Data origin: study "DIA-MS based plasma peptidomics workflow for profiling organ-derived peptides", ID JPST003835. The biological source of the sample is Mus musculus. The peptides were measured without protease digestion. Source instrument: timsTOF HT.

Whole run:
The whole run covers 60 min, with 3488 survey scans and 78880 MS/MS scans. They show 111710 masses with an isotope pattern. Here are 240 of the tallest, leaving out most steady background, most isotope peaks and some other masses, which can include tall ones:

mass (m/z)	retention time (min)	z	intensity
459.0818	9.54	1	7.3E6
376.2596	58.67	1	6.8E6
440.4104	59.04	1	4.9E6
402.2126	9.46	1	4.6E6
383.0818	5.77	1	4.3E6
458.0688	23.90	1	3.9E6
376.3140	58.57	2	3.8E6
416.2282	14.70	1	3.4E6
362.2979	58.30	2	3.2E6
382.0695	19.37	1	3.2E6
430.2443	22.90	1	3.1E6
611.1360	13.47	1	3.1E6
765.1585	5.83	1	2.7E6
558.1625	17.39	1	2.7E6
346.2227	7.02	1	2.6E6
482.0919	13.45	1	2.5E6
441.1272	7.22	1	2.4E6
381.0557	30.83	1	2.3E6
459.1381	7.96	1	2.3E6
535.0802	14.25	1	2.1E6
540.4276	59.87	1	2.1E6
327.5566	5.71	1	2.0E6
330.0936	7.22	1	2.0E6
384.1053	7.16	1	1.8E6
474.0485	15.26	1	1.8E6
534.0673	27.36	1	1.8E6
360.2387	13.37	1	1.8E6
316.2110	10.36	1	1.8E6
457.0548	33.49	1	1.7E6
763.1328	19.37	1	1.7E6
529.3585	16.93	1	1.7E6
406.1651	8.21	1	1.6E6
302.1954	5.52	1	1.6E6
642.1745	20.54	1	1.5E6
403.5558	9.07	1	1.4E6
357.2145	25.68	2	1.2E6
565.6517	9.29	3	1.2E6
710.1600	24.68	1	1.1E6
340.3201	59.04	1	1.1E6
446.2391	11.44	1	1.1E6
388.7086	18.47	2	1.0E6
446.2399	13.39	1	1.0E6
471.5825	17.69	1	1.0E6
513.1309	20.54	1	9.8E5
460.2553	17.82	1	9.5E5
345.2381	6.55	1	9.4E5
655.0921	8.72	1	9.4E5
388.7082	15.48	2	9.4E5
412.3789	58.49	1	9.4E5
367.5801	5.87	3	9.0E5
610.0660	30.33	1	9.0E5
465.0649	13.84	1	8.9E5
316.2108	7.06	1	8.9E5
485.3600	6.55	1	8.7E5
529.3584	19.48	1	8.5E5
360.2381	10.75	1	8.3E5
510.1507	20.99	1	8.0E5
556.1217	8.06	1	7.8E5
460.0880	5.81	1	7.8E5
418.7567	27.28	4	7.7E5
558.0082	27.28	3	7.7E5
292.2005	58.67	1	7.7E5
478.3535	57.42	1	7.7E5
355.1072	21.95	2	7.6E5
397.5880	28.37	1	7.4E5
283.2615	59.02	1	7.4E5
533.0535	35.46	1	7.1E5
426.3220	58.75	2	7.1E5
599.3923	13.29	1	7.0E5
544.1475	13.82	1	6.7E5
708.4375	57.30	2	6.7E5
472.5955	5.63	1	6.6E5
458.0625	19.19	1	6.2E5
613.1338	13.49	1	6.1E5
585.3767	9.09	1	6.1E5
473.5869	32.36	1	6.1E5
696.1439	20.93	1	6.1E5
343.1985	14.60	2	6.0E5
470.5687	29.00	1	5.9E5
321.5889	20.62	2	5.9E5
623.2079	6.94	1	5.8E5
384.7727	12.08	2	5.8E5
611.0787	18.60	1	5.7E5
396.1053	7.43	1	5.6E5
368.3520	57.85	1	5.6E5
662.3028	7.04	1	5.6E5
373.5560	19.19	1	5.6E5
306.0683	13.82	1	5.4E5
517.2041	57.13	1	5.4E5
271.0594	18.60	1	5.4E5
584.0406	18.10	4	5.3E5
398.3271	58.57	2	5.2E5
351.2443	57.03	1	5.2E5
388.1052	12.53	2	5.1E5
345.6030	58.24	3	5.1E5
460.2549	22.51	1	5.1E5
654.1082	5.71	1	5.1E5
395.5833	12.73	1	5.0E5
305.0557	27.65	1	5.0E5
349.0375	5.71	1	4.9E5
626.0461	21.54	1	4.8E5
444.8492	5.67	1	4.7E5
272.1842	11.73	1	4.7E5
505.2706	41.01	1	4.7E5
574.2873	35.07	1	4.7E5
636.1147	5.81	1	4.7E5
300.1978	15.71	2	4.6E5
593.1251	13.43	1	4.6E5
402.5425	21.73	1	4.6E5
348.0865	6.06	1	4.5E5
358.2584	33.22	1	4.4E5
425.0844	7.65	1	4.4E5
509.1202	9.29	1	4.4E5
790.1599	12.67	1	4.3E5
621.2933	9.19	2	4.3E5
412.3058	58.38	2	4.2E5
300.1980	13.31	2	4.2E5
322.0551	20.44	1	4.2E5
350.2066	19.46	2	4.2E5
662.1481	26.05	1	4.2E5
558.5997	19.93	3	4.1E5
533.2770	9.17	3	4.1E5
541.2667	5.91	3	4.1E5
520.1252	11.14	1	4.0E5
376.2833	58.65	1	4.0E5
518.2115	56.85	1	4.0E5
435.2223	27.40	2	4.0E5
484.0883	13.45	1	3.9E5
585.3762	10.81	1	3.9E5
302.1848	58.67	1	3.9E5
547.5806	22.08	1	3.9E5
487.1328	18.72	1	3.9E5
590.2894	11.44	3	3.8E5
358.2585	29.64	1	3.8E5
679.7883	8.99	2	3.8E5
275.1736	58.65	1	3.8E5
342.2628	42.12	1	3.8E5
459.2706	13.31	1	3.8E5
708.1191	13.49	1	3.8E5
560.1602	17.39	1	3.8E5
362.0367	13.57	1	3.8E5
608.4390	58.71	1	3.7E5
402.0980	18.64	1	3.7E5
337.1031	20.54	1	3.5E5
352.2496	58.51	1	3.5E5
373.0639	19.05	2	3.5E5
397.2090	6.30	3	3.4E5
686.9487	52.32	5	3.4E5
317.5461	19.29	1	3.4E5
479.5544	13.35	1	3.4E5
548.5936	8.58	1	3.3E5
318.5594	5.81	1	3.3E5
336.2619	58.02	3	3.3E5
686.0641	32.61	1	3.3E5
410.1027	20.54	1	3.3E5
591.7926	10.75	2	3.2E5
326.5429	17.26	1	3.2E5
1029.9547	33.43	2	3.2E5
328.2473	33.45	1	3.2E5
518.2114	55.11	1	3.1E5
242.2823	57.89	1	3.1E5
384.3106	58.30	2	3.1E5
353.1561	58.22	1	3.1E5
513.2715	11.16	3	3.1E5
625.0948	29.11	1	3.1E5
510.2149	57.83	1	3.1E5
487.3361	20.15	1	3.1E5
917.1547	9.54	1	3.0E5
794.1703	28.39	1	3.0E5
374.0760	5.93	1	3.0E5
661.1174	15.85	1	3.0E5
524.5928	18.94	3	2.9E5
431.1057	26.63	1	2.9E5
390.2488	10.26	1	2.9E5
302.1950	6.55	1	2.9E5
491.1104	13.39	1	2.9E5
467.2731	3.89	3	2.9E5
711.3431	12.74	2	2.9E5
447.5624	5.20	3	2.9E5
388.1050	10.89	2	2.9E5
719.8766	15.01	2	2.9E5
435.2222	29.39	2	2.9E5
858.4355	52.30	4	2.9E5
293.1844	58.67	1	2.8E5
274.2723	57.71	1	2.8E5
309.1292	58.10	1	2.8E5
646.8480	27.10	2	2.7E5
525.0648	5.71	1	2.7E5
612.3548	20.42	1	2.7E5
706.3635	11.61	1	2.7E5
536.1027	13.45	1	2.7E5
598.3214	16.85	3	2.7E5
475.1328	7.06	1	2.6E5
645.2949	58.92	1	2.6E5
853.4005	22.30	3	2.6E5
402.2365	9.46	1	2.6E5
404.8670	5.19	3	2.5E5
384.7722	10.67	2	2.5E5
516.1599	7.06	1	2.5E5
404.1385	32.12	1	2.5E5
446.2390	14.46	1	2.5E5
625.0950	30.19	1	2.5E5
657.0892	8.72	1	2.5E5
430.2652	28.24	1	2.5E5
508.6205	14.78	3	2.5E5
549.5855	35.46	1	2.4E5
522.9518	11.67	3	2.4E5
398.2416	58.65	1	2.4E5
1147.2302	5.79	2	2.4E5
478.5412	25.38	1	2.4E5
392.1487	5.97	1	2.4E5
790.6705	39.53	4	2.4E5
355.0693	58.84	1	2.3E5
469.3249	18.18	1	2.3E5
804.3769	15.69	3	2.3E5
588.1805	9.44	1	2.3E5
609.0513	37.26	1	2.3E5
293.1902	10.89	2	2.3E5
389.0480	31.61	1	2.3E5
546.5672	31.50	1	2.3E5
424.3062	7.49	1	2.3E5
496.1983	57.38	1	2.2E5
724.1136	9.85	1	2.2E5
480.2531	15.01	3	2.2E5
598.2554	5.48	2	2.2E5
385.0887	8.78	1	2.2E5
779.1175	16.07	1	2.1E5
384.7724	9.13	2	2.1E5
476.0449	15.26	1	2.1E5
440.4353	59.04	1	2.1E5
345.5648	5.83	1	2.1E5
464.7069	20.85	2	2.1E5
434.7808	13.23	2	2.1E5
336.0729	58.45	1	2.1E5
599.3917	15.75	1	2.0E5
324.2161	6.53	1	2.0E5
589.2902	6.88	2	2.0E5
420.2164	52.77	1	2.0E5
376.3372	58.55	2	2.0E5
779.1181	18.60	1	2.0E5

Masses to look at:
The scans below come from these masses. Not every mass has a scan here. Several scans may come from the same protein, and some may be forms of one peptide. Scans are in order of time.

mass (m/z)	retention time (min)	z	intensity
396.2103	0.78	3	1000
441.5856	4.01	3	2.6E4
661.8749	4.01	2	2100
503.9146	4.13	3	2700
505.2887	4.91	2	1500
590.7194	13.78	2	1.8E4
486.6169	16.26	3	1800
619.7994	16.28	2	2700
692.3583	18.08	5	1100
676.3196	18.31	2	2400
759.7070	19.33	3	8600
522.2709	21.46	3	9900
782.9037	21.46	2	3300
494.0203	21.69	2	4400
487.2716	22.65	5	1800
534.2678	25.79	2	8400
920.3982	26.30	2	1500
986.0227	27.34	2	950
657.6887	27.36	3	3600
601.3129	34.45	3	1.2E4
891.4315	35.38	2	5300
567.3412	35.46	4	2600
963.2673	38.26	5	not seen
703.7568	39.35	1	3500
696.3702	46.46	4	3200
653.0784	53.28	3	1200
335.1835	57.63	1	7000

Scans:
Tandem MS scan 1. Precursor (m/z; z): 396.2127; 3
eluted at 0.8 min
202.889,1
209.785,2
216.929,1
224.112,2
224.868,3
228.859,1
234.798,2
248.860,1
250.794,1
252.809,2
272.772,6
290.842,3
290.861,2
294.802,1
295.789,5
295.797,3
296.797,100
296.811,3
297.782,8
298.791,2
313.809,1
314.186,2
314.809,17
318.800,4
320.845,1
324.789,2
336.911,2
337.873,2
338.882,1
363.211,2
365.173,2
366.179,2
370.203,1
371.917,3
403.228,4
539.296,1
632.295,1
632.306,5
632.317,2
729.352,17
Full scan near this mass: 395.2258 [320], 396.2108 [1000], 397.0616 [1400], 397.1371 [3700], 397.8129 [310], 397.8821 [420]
Proposed sequence: GKSGKPGGDVRE
Assignment confidence: strong, 90%
Alternative assignments: none
Source protein: Succinyl-CoA:3-ketoacid coenzyme A transferase 1, mitochondrial (Oxct1, Q9D0K2)
Identified fragments: 403.228 -> y3 +VRE, 632.295 -> y6 +GGD, 729.352 -> y7 +P, 365.173 -> y7²⁺

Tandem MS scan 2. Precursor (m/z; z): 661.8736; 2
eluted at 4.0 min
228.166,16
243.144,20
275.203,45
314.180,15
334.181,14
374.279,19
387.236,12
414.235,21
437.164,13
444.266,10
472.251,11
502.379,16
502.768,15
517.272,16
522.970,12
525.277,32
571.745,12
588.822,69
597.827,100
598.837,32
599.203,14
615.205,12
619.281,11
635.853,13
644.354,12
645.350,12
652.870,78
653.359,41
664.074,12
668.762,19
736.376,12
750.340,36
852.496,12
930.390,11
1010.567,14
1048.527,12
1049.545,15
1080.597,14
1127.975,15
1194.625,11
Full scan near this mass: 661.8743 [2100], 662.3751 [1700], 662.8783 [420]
Proposed sequence: KNAGTYDAKVKK
Assignment confidence: very strong, 99%
Alternative assignments: none
Source protein: Tubulin polymerization-promoting protein family member 3 (Tppp3, Q9CRB6)
Identified fragments: 275.203 -> y2 +KK, 374.279 -> y3 +V, 502.379 -> y4 +K, 1080.597 -> y10, 1194.625 -> y11 +N, 597.827 -> y11²⁺, 243.144 -> b2 +KN, 314.180 -> b3 +A, 472.251 -> b5 +GT, 750.340 -> b7 +YD, 1048.527 -> b10 +AKV, 588.822 -> b11²⁺ +K, 652.870 -> parent-H2O²⁺, 653.359 -> parent-NH3²⁺, 414.235 -> int DAKV, 437.164 -> int GTYD

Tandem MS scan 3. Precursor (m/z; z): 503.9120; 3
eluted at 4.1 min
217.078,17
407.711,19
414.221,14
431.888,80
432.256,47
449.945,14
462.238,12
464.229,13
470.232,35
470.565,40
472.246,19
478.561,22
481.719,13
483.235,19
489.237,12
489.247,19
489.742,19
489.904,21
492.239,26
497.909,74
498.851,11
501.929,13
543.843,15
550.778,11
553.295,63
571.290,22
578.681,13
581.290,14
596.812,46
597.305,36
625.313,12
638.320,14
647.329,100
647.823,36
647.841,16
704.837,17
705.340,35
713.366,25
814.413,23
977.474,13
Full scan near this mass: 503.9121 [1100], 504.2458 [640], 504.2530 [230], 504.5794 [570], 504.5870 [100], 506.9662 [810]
Proposed sequence: TDTSKYTGSHKER
Assignment confidence: very strong, 99%
Alternative assignments: none
Source protein: Tubulin polymerization-promoting protein family member 3 (Tppp3, Q9CRB6)
Identified fragments: 432.256 -> y3 +KER, 713.366 -> y6 +GSH, 814.413 -> y7 +T, 407.711 -> y7²⁺, 977.474 -> y8 +Y, 489.247 -> y8²⁺, 553.295 -> y9²⁺ +K, 596.812 -> y10²⁺ +S, 647.329 -> y11²⁺ +T, 431.888 -> y11³⁺, 704.837 -> y12²⁺ +D, 470.232 -> y12³⁺, 217.078 -> b2 +TD, 638.320 -> y11-H2O²⁺, 497.909 -> parent-H2O³⁺, 470.565 -> y12³⁺ iso1

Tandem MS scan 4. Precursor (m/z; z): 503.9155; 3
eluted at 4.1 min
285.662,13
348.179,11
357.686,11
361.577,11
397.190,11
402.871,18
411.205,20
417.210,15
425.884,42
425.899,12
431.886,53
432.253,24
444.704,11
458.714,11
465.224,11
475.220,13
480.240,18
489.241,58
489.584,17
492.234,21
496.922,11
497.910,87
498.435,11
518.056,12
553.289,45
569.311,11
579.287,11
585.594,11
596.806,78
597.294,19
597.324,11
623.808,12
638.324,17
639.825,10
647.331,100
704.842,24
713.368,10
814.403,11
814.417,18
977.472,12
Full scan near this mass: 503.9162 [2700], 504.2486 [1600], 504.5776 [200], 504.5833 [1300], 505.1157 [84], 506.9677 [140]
Same precursor as scan 3 and at about the same time. The peaks in common include scan 3's y7, y8, y8²⁺, y9²⁺, y10²⁺, y11²⁺, y11³⁺ and y12²⁺.
Proposed sequence: TDTSKYTGSHKER
Assignment confidence: very strong, 99%
Alternative assignments: none
Source protein: Tubulin polymerization-promoting protein family member 3 (Tppp3, Q9CRB6)
Identified fragments: 432.253 -> y3 +KER, 569.311 -> y4 +H, 713.368 -> y6 +GS, 814.417 -> y7 +T, 977.472 -> y8 +Y, 489.241 -> y8²⁺, 553.289 -> y9²⁺ +K, 596.806 -> y10²⁺ +S, 647.331 -> y11²⁺ +T, 431.886 -> y11³⁺, 704.842 -> y12²⁺ +D, 638.324 -> y5-H2O, 348.179 -> y6-H2O²⁺, 480.240 -> y8-H2O²⁺, 497.910 -> parent-H2O³⁺

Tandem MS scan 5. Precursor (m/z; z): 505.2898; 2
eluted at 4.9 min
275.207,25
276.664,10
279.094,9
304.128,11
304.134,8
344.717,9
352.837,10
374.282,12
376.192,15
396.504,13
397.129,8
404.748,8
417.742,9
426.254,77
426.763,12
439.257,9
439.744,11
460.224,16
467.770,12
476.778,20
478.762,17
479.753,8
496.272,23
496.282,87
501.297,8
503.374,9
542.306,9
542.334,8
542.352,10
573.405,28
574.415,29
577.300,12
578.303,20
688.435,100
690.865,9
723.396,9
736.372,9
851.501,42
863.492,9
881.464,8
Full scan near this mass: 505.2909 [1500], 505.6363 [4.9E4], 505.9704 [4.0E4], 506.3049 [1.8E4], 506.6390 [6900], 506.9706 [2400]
Proposed sequence: GTYDAKVKK
Assignment confidence: very strong, 99%
Alternative assignments: none
Source protein: Tubulin polymerization-promoting protein family member 3 (Tppp3, Q9CRB6)
Identified fragments: 275.207 -> y2 +KK, 374.282 -> y3 +V, 573.405 -> y5 +AK, 688.435 -> y6 +D, 344.717 -> y6²⁺, 851.501 -> y7 +Y, 426.254 -> y7²⁺, 476.778 -> y8²⁺ +T, 417.742 -> y7-NH3²⁺, 467.770 -> y8-H2O²⁺, 304.128 -> b3-H2O, 496.282 -> parent-H2O²⁺

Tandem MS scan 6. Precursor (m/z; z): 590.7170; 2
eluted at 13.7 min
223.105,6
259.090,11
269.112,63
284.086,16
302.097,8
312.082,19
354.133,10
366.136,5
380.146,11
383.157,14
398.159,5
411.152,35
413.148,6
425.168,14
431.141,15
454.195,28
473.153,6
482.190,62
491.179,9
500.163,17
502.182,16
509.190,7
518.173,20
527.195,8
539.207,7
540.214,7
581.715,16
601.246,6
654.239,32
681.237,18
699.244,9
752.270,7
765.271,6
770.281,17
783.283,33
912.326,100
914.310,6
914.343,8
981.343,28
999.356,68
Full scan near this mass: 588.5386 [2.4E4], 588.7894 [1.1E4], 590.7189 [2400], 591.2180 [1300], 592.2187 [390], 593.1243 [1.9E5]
Proposed sequence: EEHEEETDY
Assignment confidence: very strong, 99%
Alternative assignments: none
Source protein: DNA-directed RNA polymerase III subunit RPC7-like (Polr3gl, Q8R0C0)
Identified fragments: 398.159 -> y3 +TDY, 527.195 -> y4 +E, 259.090 -> b2 +EE, 654.239 -> b5 +HEE, 783.283 -> b6 +E, 999.356 -> b8 +TD, 380.146 -> y3-H2O, 509.190 -> y4-H2O, 765.271 -> b6-H2O, 981.343 -> b8-H2O, 491.179 -> b8-H2O²⁺, 581.715 -> parent-H2O²⁺

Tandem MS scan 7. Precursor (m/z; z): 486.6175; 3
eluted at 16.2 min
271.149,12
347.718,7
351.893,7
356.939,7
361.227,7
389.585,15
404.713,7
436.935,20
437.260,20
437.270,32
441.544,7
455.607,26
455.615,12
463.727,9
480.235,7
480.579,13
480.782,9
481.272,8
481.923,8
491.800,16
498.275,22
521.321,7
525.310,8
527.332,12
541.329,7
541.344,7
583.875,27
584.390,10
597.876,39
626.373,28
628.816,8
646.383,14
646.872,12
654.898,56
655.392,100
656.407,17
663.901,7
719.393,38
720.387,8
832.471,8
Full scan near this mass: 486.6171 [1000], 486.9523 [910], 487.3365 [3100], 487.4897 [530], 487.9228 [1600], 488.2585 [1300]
Proposed sequence: NRVQKLSRVINM
Assignment confidence: very strong, 99%
Alternative assignments: none
Source protein: 26S proteasome non-ATPase regulatory subunit 6 (Psmd6, Q99JI4)
Identified fragments: 719.393 -> y6, 832.471 -> y7 +L, 480.782 -> y8²⁺ +K, 271.149 -> b2 +NR, 498.275 -> b4 +VQ, 626.373 -> b5 +K, 491.800 -> b8²⁺ +LSR, 541.329 -> b9²⁺ +V, 597.876 -> b10²⁺ +I, 654.898 -> b11²⁺ +N, 361.227 -> b6-H2O²⁺, 646.383 -> b11-NH3²⁺

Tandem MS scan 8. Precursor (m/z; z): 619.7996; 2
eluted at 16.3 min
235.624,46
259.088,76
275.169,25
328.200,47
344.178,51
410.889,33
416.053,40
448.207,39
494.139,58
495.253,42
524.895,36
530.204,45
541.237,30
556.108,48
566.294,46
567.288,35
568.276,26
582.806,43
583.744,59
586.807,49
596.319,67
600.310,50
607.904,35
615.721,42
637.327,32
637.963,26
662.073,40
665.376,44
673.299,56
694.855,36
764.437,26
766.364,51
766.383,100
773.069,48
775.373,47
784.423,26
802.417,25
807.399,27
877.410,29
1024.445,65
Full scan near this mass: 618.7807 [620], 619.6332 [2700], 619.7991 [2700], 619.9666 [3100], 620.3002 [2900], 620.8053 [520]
Proposed sequence: TIEEEAAPEIH
Assignment confidence: very strong, 99%
Alternative assignments: none
Source protein: Voltage-dependent L-type calcium channel subunit alpha-1S (Cacna1s, Q02789)
Identified fragments: 495.253 -> y4, 566.294 -> y5 +A, 637.327 -> y6 +A, 766.364 -> y7 +E, 448.207 -> y8²⁺ +E, 1024.445 -> y9 +E, 344.178 -> b3 +TIE, 673.299 -> b6 +EEA

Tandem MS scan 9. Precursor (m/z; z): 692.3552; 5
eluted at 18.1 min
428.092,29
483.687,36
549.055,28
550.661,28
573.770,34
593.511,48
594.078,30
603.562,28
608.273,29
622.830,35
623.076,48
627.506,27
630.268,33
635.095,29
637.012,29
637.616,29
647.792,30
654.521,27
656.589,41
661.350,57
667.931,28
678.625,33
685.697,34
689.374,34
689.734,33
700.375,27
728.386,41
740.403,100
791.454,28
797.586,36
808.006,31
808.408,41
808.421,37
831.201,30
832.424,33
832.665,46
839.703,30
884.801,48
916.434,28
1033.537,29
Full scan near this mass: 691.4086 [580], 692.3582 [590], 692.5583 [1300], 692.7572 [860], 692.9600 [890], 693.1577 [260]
Proposed sequence: no peptide assigned

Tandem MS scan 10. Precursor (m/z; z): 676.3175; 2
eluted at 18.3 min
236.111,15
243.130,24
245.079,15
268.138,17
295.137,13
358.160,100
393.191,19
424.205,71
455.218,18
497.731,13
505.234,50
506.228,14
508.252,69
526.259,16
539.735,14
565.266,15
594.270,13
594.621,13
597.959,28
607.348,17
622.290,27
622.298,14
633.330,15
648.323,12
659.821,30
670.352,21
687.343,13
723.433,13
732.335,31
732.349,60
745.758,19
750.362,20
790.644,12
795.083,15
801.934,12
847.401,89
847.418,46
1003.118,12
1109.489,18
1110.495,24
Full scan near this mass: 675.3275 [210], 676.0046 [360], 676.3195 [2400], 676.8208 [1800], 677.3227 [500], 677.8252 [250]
Proposed sequence: LEDFPQNPGTHP
Assignment confidence: very strong, 99%
Alternative assignments: none
Source protein: Voltage-dependent L-type calcium channel subunit alpha-1S (Cacna1s, Q02789)
Identified fragments: 508.252 -> y5, 622.298 -> y6 +N, 750.362 -> y7 +Q, 847.401 -> y8 +P, 424.205 -> y8²⁺, 497.731 -> y9²⁺ +F, 1109.489 -> y10 +D, 243.130 -> b2 +LE, 358.160 -> b3 +D, 505.234 -> b4 +F, 393.191 -> y4-H2O, 732.349 -> y7-H2O, 1110.495 -> y10 iso1

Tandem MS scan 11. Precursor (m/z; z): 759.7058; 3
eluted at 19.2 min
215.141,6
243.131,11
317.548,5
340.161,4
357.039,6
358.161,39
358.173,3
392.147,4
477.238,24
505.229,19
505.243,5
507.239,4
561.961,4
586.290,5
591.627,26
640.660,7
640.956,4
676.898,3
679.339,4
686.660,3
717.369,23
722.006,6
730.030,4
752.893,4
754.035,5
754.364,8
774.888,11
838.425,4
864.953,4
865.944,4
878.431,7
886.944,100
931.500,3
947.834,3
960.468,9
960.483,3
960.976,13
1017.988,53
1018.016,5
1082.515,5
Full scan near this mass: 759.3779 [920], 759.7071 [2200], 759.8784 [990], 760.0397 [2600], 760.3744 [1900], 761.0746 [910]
Compared with scan 10, the neutral mass is about 925.48 Da heavier. The peaks in common include that scan's b2, b3 and b4. Shifted by that mass, divided by the ion's charge: that scan's y8²⁺ to 886.944 (y17²⁺ here), y9²⁺ to 960.483 (y18²⁺ here).
Proposed sequence: LEDFPQNPGTHPLARANTNNA
Assignment confidence: strong, 90%
Alternative assignments: none
Source protein: Voltage-dependent L-type calcium channel subunit alpha-1S (Cacna1s, Q02789)
Identified fragments: 717.369 -> y14²⁺, 838.425 -> y16²⁺ +QN, 886.944 -> y17²⁺ +P, 960.483 -> y18²⁺ +F, 1017.988 -> y19²⁺ +D, 1082.515 -> y20²⁺ +E, 243.131 -> b2 +LE, 358.161 -> b3 +D, 505.229 -> b4 +F, 878.431 -> y17-NH3²⁺, 215.141 -> a2, 477.238 -> a4, 754.035 -> parent-NH3³⁺, 340.161 -> int PQN, 392.147 -> int EDF, 754.364 -> parent-NH3³⁺ iso1

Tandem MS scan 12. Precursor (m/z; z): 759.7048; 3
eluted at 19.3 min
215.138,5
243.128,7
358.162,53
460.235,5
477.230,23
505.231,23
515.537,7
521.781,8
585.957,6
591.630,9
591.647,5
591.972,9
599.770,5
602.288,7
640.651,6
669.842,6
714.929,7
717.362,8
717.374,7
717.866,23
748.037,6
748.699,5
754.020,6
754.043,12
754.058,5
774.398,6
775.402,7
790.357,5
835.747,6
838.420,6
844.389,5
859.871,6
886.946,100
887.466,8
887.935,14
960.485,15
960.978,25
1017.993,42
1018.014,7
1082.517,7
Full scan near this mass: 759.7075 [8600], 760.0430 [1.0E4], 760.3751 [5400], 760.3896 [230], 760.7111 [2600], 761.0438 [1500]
Same precursor as scan 11 and at about the same time. Recurring here: that scan's b3, b4, y14²⁺, y16²⁺, y17²⁺, y18²⁺, y19²⁺ and y20²⁺.
Proposed sequence: LEDFPQNPGTHPLARANTNNA
Assignment confidence: strong, 90%
Alternative assignments: none
Source protein: Voltage-dependent L-type calcium channel subunit alpha-1S (Cacna1s, Q02789)
Identified fragments: 717.362 -> y14²⁺, 774.398 -> y15²⁺ +N, 838.420 -> y16²⁺ +Q, 886.946 -> y17²⁺ +P, 960.485 -> y18²⁺ +F, 1017.993 -> y19²⁺ +D, 1082.517 -> y20²⁺ +E, 358.162 -> b3 +LED, 505.231 -> b4 +F, 602.288 -> b5 +P, 844.389 -> b7 +QN, 215.138 -> a2

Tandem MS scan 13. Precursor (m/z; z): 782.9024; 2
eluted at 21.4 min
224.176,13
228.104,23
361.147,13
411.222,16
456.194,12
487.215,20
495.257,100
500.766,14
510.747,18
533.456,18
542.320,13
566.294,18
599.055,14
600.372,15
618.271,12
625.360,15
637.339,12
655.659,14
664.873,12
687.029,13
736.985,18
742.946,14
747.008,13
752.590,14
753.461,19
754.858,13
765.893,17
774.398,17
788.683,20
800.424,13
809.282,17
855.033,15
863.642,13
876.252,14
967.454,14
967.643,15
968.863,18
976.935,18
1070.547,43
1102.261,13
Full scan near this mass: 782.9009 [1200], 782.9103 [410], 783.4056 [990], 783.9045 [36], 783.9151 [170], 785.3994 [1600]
Relative to scan 8, the neutral mass is about 326.21 Da heavier. The peaks in common include scan 8's y4, y5 and y6.
Proposed sequence: GLRTIEEEAAPEIH
Assignment confidence: weak, 60%
Alternative assignments: none
Source protein: Voltage-dependent L-type calcium channel subunit alpha-1S (Cacna1s, Q02789), if the peptide is right
Identified fragments: 495.257 -> y4, 566.294 -> y5 +A, 637.339 -> y6 +A, 1070.547 -> b10, 774.398 -> parent-NH3²⁺, 411.222 -> int APEI

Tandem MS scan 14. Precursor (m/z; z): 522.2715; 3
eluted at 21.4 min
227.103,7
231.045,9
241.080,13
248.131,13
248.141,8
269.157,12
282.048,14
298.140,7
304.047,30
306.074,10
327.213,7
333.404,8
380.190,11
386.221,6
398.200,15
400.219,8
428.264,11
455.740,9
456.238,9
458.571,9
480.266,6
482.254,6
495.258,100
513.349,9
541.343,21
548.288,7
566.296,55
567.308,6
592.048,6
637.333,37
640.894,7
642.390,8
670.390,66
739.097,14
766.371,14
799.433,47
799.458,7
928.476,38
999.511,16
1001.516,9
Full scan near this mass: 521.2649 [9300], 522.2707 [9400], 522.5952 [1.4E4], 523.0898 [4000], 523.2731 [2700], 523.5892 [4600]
Compared with scan 8, the neutral mass is about 326.21 Da heavier. Shared peaks include that scan's y4, y5, y6 and y7. Moved by the same mass: scan 8's b3 to 670.390 (b6 here), b6 to 999.511 (b9 here).
Proposed sequence: GLRTIEEEAAPEIH
Assignment confidence: very strong, 99%
Alternative assignments: none
Source protein: Voltage-dependent L-type calcium channel subunit alpha-1S (Cacna1s, Q02789)
Identified fragments: 269.157 -> y2 +IH, 398.200 -> y3 +E, 495.258 -> y4 +P, 248.131 -> y4²⁺, 566.296 -> y5 +A, 637.333 -> y6 +A, 766.371 -> y7 +E, 327.213 -> b3 +GLR, 428.264 -> b4 +T, 541.343 -> b5 +I, 670.390 -> b6 +E, 799.433 -> b7 +E, 400.219 -> b7²⁺, 928.476 -> b8 +E, 999.511 -> b9 +A, 380.190 -> y3-H2O, 548.288 -> y5-H2O, 455.740 -> b8-H2O²⁺, 513.349 -> a5, 642.390 -> a6, 227.103 -> int PE, 298.140 -> int APE, 456.238 -> b8-H2O²⁺ iso1

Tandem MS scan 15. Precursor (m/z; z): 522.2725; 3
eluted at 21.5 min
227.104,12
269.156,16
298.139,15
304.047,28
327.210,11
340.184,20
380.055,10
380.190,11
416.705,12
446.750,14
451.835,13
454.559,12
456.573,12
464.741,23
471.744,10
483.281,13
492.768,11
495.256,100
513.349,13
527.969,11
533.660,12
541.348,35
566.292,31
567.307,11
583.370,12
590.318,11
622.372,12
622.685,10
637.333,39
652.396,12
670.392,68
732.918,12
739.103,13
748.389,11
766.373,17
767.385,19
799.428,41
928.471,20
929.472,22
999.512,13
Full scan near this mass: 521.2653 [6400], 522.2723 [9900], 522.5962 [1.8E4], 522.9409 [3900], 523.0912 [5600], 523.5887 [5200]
Same precursor as scan 14 and at about the same time. Shared peaks include scan 14's b7, b8, b9, y2, y4, y5, y6 and y7.
Proposed sequence: GLRTIEEEAAPEIH
Assignment confidence: very strong, 99%
Alternative assignments: none
Source protein: Voltage-dependent L-type calcium channel subunit alpha-1S (Cacna1s, Q02789)
Identified fragments: 269.156 -> y2 +IH, 495.256 -> y4 +PE, 566.292 -> y5 +A, 637.333 -> y6 +A, 766.373 -> y7 +E, 327.210 -> b3 +GLR, 541.348 -> b5 +TI, 670.392 -> b6 +E, 799.428 -> b7 +E, 928.471 -> b8 +E, 464.741 -> b8²⁺, 999.512 -> b9 +A, 380.190 -> y3-H2O, 513.349 -> a5, 227.104 -> int PE, 298.139 -> int APE, 340.184 -> int PEI, 929.472 -> b8 iso1

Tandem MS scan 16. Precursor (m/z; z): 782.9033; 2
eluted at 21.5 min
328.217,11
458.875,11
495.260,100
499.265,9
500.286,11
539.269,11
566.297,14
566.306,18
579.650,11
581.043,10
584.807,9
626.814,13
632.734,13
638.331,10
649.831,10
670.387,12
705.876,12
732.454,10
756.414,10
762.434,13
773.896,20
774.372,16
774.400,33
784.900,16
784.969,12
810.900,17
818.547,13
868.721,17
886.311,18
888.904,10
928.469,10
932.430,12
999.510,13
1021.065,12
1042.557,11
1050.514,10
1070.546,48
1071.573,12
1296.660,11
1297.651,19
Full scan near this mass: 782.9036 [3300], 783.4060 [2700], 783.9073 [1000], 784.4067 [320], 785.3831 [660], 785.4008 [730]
Same neutral mass as scan 14, in a different charge state and at about the same time. The peaks in common include scan 14's b6, b8, b9, y4 and y5.
Proposed sequence: GLRTIEEEAAPEIH
Assignment confidence: strong, 90%
Alternative assignments: none
Source protein: Voltage-dependent L-type calcium channel subunit alpha-1S (Cacna1s, Q02789)
Identified fragments: 495.260 -> y4, 566.297 -> y5 +A, 670.387 -> b6, 928.469 -> b8 +EE, 999.510 -> b9 +A, 1070.546 -> b10 +A, 1296.660 -> b12 +PE, 1042.557 -> a10, 773.896 -> parent-H2O²⁺, 774.400 -> parent-NH3²⁺, 500.286 -> int RTIE

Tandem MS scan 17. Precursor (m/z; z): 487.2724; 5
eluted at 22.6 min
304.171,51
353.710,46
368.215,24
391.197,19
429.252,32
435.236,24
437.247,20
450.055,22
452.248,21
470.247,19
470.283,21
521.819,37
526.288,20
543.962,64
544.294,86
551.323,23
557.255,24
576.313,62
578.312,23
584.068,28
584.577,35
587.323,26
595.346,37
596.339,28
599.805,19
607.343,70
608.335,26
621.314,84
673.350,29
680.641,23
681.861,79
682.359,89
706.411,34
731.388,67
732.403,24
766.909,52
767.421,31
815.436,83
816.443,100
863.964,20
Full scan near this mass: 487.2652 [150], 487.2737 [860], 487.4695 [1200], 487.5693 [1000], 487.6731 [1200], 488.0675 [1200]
Proposed sequence: VHRNAKPPAVFTRISHYRPW
Assignment confidence: strong, 90%
Alternative assignments: none
Source protein: Chymase (Cma1, P21844)
Identified fragments: 621.314 -> y4, 681.861 -> y10²⁺, 731.388 -> y11²⁺ +V, 766.909 -> y12²⁺ +A, 815.436 -> y13²⁺ +P, 543.962 -> y13³⁺, 863.964 -> y14²⁺ +P, 576.313 -> y14³⁺, 578.312 -> b5, 706.411 -> b6 +K, 353.710 -> b6²⁺, 599.805 -> y9-NH3²⁺, 673.350 -> y10-NH3²⁺, 470.283 -> int RNAK, 544.294 -> y13³⁺ iso1, 682.359 -> y10²⁺ iso1

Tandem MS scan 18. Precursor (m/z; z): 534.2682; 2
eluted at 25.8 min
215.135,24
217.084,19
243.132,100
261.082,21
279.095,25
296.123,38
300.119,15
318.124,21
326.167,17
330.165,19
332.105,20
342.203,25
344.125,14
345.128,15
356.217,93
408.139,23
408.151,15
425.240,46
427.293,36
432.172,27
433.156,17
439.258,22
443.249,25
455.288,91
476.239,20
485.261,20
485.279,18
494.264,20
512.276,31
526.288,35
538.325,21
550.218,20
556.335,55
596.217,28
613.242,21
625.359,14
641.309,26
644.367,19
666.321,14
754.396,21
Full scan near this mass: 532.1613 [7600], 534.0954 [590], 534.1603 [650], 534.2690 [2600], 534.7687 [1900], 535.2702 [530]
Proposed sequence: LEIVTSENY
Assignment confidence: very strong, 99%
Alternative assignments: none
Source protein: Chymase (Cma1, P21844)
Identified fragments: 296.123 -> y2 +NY, 613.242 -> y5 +TSE, 243.132 -> b2 +LE, 356.217 -> b3 +I, 455.288 -> b4 +V, 556.335 -> b5 +T, 279.095 -> y2-NH3, 408.139 -> y3-NH3, 596.217 -> y5-NH3, 538.325 -> b5-H2O, 625.359 -> b6-H2O, 754.396 -> b7-H2O, 215.135 -> a2, 427.293 -> a4, 342.203 -> int EIV, 432.172 -> int TSEN, 443.249 -> int EIVT

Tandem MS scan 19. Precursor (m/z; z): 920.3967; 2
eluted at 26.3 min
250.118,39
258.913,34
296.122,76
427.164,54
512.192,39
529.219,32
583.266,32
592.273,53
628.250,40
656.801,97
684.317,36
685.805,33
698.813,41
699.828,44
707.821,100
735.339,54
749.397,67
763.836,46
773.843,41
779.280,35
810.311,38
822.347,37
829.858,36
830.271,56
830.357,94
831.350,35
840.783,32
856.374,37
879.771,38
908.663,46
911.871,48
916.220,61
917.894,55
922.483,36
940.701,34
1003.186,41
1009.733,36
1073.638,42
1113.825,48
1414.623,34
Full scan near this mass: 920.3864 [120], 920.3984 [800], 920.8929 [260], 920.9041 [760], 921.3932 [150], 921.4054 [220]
Proposed sequence: ASLRSAYDSTMETMNY
Assignment confidence: strong, 90%
Alternative assignments: none
Source protein: ATP-citrate synthase (Acly, Q91V92)
Identified fragments: 296.122 -> y2 +NY, 427.164 -> y3 +M, 749.397 -> b7, 592.273 -> b11²⁺, 656.801 -> b12²⁺ +E, 829.858 -> b15²⁺ +TMN, 583.266 -> b11-H2O²⁺, 698.813 -> b13-NH3²⁺, 763.836 -> b14-H2O²⁺, 911.871 -> parent-NH3²⁺

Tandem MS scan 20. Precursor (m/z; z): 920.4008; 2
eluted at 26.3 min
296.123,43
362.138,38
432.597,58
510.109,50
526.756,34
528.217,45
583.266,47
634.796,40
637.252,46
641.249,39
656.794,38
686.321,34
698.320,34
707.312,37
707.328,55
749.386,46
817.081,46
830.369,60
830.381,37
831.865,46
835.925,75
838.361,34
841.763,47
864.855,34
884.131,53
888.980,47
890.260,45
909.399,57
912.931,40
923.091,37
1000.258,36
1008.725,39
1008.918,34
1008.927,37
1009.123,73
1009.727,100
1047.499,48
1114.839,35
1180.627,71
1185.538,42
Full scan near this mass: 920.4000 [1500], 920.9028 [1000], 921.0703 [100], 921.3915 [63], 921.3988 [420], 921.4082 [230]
The same precursor as scan 19 and at about the same time. Shared peaks include that scan's b7, b12²⁺ and y2.
Proposed sequence: ASLRSAYDSTMETMNY
Assignment confidence: strong, 90%
Alternative assignments: none
Source protein: ATP-citrate synthase (Acly, Q91V92)
Identified fragments: 296.123 -> y2 +NY, 528.217 -> y4 +TM, 749.386 -> b7, 526.756 -> b10²⁺ +DST, 656.794 -> b12²⁺ +ME, 707.312 -> b13²⁺ +T, 583.266 -> b11-H2O²⁺, 698.320 -> b13-H2O²⁺

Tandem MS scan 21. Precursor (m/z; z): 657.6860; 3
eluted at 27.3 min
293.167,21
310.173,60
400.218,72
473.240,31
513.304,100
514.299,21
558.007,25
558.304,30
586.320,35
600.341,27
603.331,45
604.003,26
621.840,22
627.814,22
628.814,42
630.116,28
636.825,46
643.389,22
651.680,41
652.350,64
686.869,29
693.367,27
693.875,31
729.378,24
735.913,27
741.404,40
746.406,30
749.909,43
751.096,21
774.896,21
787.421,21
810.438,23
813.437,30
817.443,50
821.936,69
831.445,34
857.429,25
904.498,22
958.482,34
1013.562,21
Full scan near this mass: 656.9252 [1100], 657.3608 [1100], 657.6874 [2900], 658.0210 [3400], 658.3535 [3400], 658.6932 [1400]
Proposed sequence: (+42.01)-SAKAISEQTGKELLYKY
Assignment confidence: very strong, 99%
Alternative assignments: none
Source protein: ATP-citrate synthase (Acly, Q91V92)
Identified fragments: 310.173 -> y2 +KY, 473.240 -> y3 +Y, 586.320 -> y4 +L, 1013.562 -> y8, 621.840 -> y10²⁺ +QT, 821.936 -> y14²⁺, 400.218 -> b4, 513.304 -> b5 +I, 600.341 -> b6 +S, 729.378 -> b7 +E, 857.429 -> b8 +Q, 958.482 -> b9 +T, 636.825 -> b12²⁺ +GKE, 693.367 -> b13²⁺ +L, 749.909 -> b14²⁺ +L, 831.445 -> b15²⁺ +Y, 810.438 -> y6-H2O, 627.814 -> b12-H2O²⁺, 741.404 -> b14-NH3²⁺, 651.680 -> parent-H2O³⁺, 693.875 -> b13²⁺ iso1

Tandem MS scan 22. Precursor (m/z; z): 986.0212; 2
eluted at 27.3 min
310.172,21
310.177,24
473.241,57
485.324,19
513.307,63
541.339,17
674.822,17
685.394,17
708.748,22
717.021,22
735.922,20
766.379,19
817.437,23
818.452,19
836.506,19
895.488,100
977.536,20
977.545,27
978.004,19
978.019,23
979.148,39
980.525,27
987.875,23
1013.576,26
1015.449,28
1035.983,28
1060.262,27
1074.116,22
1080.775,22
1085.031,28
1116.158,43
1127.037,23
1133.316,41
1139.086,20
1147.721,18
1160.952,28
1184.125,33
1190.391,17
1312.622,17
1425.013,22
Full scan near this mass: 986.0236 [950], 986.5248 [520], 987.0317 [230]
The same neutral mass as scan 21, in a different charge state and at about the same time. The peaks in common include scan 21's b5, y2, y3 and y8.
Proposed sequence: (+42.01)-SAKAISEQTGKELLYKY
Assignment confidence: strong, 90%
Alternative assignments: none
Source protein: ATP-citrate synthase (Acly, Q91V92)
Identified fragments: 310.177 -> y2 +KY, 473.241 -> y3 +Y, 1013.576 -> y8, 513.307 -> b5, 895.488 -> b16²⁺

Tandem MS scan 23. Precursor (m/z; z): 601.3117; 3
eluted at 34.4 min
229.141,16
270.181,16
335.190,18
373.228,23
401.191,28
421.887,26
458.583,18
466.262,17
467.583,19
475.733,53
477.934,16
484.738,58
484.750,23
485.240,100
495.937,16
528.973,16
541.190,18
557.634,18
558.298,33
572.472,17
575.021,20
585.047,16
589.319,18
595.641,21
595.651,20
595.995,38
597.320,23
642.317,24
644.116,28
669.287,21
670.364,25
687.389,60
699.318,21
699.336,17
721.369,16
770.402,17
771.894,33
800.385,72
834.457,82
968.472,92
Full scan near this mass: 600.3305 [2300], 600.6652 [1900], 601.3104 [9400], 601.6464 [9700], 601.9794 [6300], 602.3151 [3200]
Proposed sequence: VREFNGQHFILEEAI
Assignment confidence: weak, 60%
Alternative assignments: none
Source protein: Succinyl-CoA:3-ketoacid coenzyme A transferase 1, mitochondrial (Oxct1, Q9D0K2), if the peptide is right
Identified fragments: 687.389 -> y6, 834.457 -> y7 +F, 968.472 -> b8, 484.738 -> b8²⁺, 800.385 -> b13²⁺, 475.733 -> b8-H2O²⁺, 595.641 -> parent-NH3³⁺

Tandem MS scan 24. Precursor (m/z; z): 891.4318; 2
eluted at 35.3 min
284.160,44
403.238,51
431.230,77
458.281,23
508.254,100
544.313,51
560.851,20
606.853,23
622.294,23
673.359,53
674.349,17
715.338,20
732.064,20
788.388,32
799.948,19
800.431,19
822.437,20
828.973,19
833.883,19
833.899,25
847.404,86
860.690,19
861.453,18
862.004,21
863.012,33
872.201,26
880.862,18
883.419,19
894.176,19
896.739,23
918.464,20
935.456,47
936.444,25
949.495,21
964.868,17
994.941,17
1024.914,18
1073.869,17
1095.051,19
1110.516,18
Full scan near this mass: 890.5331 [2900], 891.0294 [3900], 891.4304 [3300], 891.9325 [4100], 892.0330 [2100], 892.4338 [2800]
Compared with scan 10, this peptide measures about 430.23 Da heavier. Shared peaks include scan 10's y5, y6 and y8. Shifted by that mass: scan 10's b2 to 673.359 (b6 here), b3 to 788.388 (b7 here), b4 to 935.456 (b8 here).
Proposed sequence: SPVFLEDFPQNPGTHP
Assignment confidence: very strong, 99%
Alternative assignments: none
Source protein: Voltage-dependent L-type calcium channel subunit alpha-1S (Cacna1s, Q02789)
Identified fragments: 508.254 -> y5, 622.294 -> y6 +N, 847.404 -> y8 +PQ, 284.160 -> b3 +SPV, 431.230 -> b4 +F, 544.313 -> b5 +L, 673.359 -> b6 +E, 788.388 -> b7 +D, 935.456 -> b8 +F, 833.899 -> b15²⁺, 403.238 -> a4

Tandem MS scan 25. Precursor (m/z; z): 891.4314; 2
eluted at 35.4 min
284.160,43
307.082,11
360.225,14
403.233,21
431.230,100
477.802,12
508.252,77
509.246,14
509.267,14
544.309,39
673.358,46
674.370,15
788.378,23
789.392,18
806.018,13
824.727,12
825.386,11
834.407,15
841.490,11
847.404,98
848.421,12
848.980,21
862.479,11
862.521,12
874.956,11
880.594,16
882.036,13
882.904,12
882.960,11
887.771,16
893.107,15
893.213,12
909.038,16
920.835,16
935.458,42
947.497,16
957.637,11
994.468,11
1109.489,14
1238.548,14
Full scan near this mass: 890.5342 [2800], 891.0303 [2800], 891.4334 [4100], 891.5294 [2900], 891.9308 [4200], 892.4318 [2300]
The same precursor as scan 24 and at about the same time. Recurring here: that scan's b3, b4, b5, b6, b7, b8, y5 and y8.
Proposed sequence: SPVFLEDFPQNPGTHP
Assignment confidence: strong, 90%
Alternative assignments: none
Source protein: Voltage-dependent L-type calcium channel subunit alpha-1S (Cacna1s, Q02789)
Identified fragments: 508.252 -> y5, 847.404 -> y8 +PQN, 994.468 -> y9 +F, 1109.489 -> y10 +D, 1238.548 -> y11 +E, 284.160 -> b3 +SPV, 431.230 -> b4 +F, 544.309 -> b5 +L, 673.358 -> b6 +E, 788.378 -> b7 +D, 935.458 -> b8 +F, 825.386 -> b15-NH3²⁺, 403.233 -> a4, 882.904 -> parent-NH3²⁺, 360.225 -> int VFL

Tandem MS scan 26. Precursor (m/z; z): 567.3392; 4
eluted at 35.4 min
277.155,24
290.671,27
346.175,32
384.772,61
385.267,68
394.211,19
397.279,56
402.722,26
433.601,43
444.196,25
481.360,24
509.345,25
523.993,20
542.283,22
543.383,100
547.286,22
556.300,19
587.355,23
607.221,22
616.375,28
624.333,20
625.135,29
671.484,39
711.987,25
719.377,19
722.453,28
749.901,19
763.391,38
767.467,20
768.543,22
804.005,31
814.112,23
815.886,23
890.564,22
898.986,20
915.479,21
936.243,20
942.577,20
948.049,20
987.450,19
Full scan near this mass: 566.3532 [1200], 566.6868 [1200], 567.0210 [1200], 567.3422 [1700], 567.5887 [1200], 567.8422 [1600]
Proposed sequence: MKLYSLSVLYKGDPKAVLLK
Assignment confidence: strong, 90%
Alternative assignments: none
Source protein: Synaptobrevin homolog YKT6 (Ykt6, Q9CQW1)
Identified fragments: 543.383 -> y5, 671.484 -> y6 +K, 768.543 -> y7 +P, 384.772 -> y7²⁺, 616.375 -> y11²⁺, 722.453 -> y13²⁺ +VL, 749.901 -> b13²⁺, 719.377 -> b6-NH3, 397.279 -> int AVLL, 509.345 -> int PKAVL

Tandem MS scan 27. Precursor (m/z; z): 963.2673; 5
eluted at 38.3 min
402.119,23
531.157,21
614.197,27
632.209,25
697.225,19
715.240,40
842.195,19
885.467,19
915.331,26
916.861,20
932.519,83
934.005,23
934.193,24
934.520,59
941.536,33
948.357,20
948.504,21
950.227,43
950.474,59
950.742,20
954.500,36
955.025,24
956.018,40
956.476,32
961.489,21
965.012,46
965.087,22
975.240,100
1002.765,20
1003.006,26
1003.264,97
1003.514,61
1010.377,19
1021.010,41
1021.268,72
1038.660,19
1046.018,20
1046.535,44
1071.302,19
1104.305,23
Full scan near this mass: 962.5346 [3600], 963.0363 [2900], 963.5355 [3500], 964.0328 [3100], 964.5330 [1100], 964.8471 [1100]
Proposed sequence: no confident match

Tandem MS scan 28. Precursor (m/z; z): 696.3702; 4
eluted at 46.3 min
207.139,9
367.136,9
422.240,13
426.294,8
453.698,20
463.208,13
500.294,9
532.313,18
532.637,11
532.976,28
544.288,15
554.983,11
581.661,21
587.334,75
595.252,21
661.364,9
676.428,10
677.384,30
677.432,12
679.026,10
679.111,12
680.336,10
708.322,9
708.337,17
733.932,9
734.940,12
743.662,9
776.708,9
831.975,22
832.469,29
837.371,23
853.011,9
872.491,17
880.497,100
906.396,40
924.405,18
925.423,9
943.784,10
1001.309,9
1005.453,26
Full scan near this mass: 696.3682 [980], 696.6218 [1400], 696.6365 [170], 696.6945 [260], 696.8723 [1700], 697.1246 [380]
Proposed sequence: LDHNDLESVPPNLPESLRVIHLQF
Assignment confidence: strong, 90%
Alternative assignments: none
Source protein: Mimecan (Ogn, Q62000)
Identified fragments: 544.288 -> y4, 831.975 -> y14²⁺, 554.983 -> y14³⁺, 880.497 -> y15²⁺ +P, 587.334 -> y15³⁺, 595.252 -> b5, 708.337 -> b6 +L, 837.371 -> b7 +E, 924.405 -> b8 +S, 661.364 -> y11-NH3²⁺, 906.396 -> b8-H2O, 453.698 -> b8-H2O²⁺, 1005.453 -> b9-H2O, 680.336 -> a6, 367.136 -> int DHN, 422.240 -> int PPNL, 832.469 -> y14²⁺ iso1

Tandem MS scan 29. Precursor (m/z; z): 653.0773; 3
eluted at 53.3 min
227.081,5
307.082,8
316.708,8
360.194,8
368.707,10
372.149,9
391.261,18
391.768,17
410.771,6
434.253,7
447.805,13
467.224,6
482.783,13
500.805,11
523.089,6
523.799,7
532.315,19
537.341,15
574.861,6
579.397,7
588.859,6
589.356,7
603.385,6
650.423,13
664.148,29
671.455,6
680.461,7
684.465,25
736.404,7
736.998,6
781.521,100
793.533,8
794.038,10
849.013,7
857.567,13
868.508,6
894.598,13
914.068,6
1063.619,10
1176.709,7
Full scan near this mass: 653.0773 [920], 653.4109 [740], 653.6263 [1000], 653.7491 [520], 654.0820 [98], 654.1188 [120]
Proposed sequence: ENQLLRLPVLPPKLTLL
Assignment confidence: very strong, 99%
Alternative assignments: none
Source protein: Mimecan (Ogn, Q62000)
Identified fragments: 684.465 -> y6, 781.521 -> y7 +P, 391.261 -> y7²⁺, 894.598 -> y8 +L, 447.805 -> y8²⁺, 680.461 -> y12²⁺, 736.998 -> y13²⁺ +L, 793.533 -> y14²⁺ +L, 857.567 -> y15²⁺ +Q, 372.149 -> b3 +ENQ, 434.253 -> b7²⁺, 482.783 -> b8²⁺ +P, 1063.619 -> b9 +V, 532.315 -> b9²⁺, 1176.709 -> b10 +L, 588.859 -> b10²⁺, 671.455 -> y12-H2O²⁺, 467.224 -> b4-H2O, 736.404 -> b6-H2O, 368.707 -> b6-H2O²⁺, 523.799 -> b9-NH3²⁺, 537.341 -> int PPKLT, 650.423 -> int PPKLTL, 589.356 -> b10²⁺ iso1, 794.038 -> y14²⁺ iso1

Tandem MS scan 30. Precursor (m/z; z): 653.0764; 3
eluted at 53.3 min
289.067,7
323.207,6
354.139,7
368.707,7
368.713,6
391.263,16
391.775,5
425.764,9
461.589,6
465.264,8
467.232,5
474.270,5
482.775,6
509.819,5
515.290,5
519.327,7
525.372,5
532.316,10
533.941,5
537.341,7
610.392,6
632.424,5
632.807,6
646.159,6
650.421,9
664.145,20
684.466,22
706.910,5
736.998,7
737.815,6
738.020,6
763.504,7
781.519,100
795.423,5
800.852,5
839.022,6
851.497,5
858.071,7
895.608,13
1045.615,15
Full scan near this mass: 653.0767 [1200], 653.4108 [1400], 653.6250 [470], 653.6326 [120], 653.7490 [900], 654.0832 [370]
The same precursor as scan 29 and at about the same time. Shared peaks include that scan's b9²⁺, y6, y7, y7²⁺ and y13²⁺.
Proposed sequence: ENQLLRLPVLPPKLTLL
Assignment confidence: strong, 90%
Alternative assignments: none
Source protein: Mimecan (Ogn, Q62000)
Identified fragments: 684.466 -> y6, 781.519 -> y7 +P, 391.263 -> y7²⁺, 736.998 -> y13²⁺, 532.316 -> b9²⁺, 763.504 -> y7-H2O, 354.139 -> b3-H2O, 368.707 -> b6-H2O²⁺, 474.270 -> b8-NH3²⁺, 1045.615 -> b9-H2O, 323.207 -> int PPK, 537.341 -> int PPKLT, 650.421 -> int PPKLTL

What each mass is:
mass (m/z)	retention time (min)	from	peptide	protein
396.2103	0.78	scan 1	GKSGKPGGDVRE	Oxct1
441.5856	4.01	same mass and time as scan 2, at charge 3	KNAGTYDAKVKK	Tppp3
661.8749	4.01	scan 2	KNAGTYDAKVKK	Tppp3
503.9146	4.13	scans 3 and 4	TDTSKYTGSHKER	Tppp3
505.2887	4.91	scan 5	GTYDAKVKK	Tppp3
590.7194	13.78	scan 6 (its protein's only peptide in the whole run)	EEHEEETDY	Polr3gl (rests on one peptide)
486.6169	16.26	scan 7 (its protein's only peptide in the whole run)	NRVQKLSRVINM	Psmd6 (rests on one peptide)
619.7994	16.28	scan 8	TIEEEAAPEIH	Cacna1s
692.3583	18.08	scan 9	not assigned	-
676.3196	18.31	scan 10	LEDFPQNPGTHP	Cacna1s
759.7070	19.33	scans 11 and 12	LEDFPQNPGTHPLARANTNNA	Cacna1s
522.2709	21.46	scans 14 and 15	GLRTIEEEAAPEIH	Cacna1s
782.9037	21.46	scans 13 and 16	GLRTIEEEAAPEIH	Cacna1s
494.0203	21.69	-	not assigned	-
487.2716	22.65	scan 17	VHRNAKPPAVFTRISHYRPW	Cma1
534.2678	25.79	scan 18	LEIVTSENY	Cma1
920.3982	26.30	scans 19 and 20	ASLRSAYDSTMETMNY	Acly
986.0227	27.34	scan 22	(+42.01)-SAKAISEQTGKELLYKY	Acly
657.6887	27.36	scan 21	(+42.01)-SAKAISEQTGKELLYKY	Acly
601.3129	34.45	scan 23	VREFNGQHFILEEAI (uncertain)	Oxct1, if the peptide is right
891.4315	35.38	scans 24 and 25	SPVFLEDFPQNPGTHP	Cacna1s
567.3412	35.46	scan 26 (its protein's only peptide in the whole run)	MKLYSLSVLYKGDPKAVLLK	Ykt6 (rests on one peptide)
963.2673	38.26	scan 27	not assigned	-
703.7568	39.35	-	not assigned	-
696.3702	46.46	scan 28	LDHNDLESVPPNLPESLRVIHLQF	Ogn
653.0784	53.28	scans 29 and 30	ENQLLRLPVLPPKLTLL	Ogn
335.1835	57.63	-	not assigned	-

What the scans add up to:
- Scans 2, 3, 4 and 5: 3 peptides of Tubulin polymerization-promoting protein family member 3 (Tppp3, Q9CRB6). These scans cover residues 126-138 and 165-176 of its 176 residues.
- Scans 8, 10, 11, 12, 14, 15, 16, 24 and 25: 5 peptides of Voltage-dependent L-type calcium channel subunit alpha-1S (Cacna1s, Q02789). These scans cover residues 1558-1571 and 1640-1664 of its 1852 residues. Scan 13 may belong here too.
- Scans 17 and 18: 2 peptides of Chymase (Cma1, P21844). These scans cover residues 39-47 and 220-239 of its 247 residues.
- Scans 19, 20, 21 and 22: 2 peptides of ATP-citrate synthase (Acly, Q91V92). These scans cover residues 2-18 and 563-578 of its 1091 residues.
- Scans 28, 29 and 30: 2 peptides of Mimecan (Ogn, Q62000). These scans cover residues 176-192 and 220-243 of its 298 residues.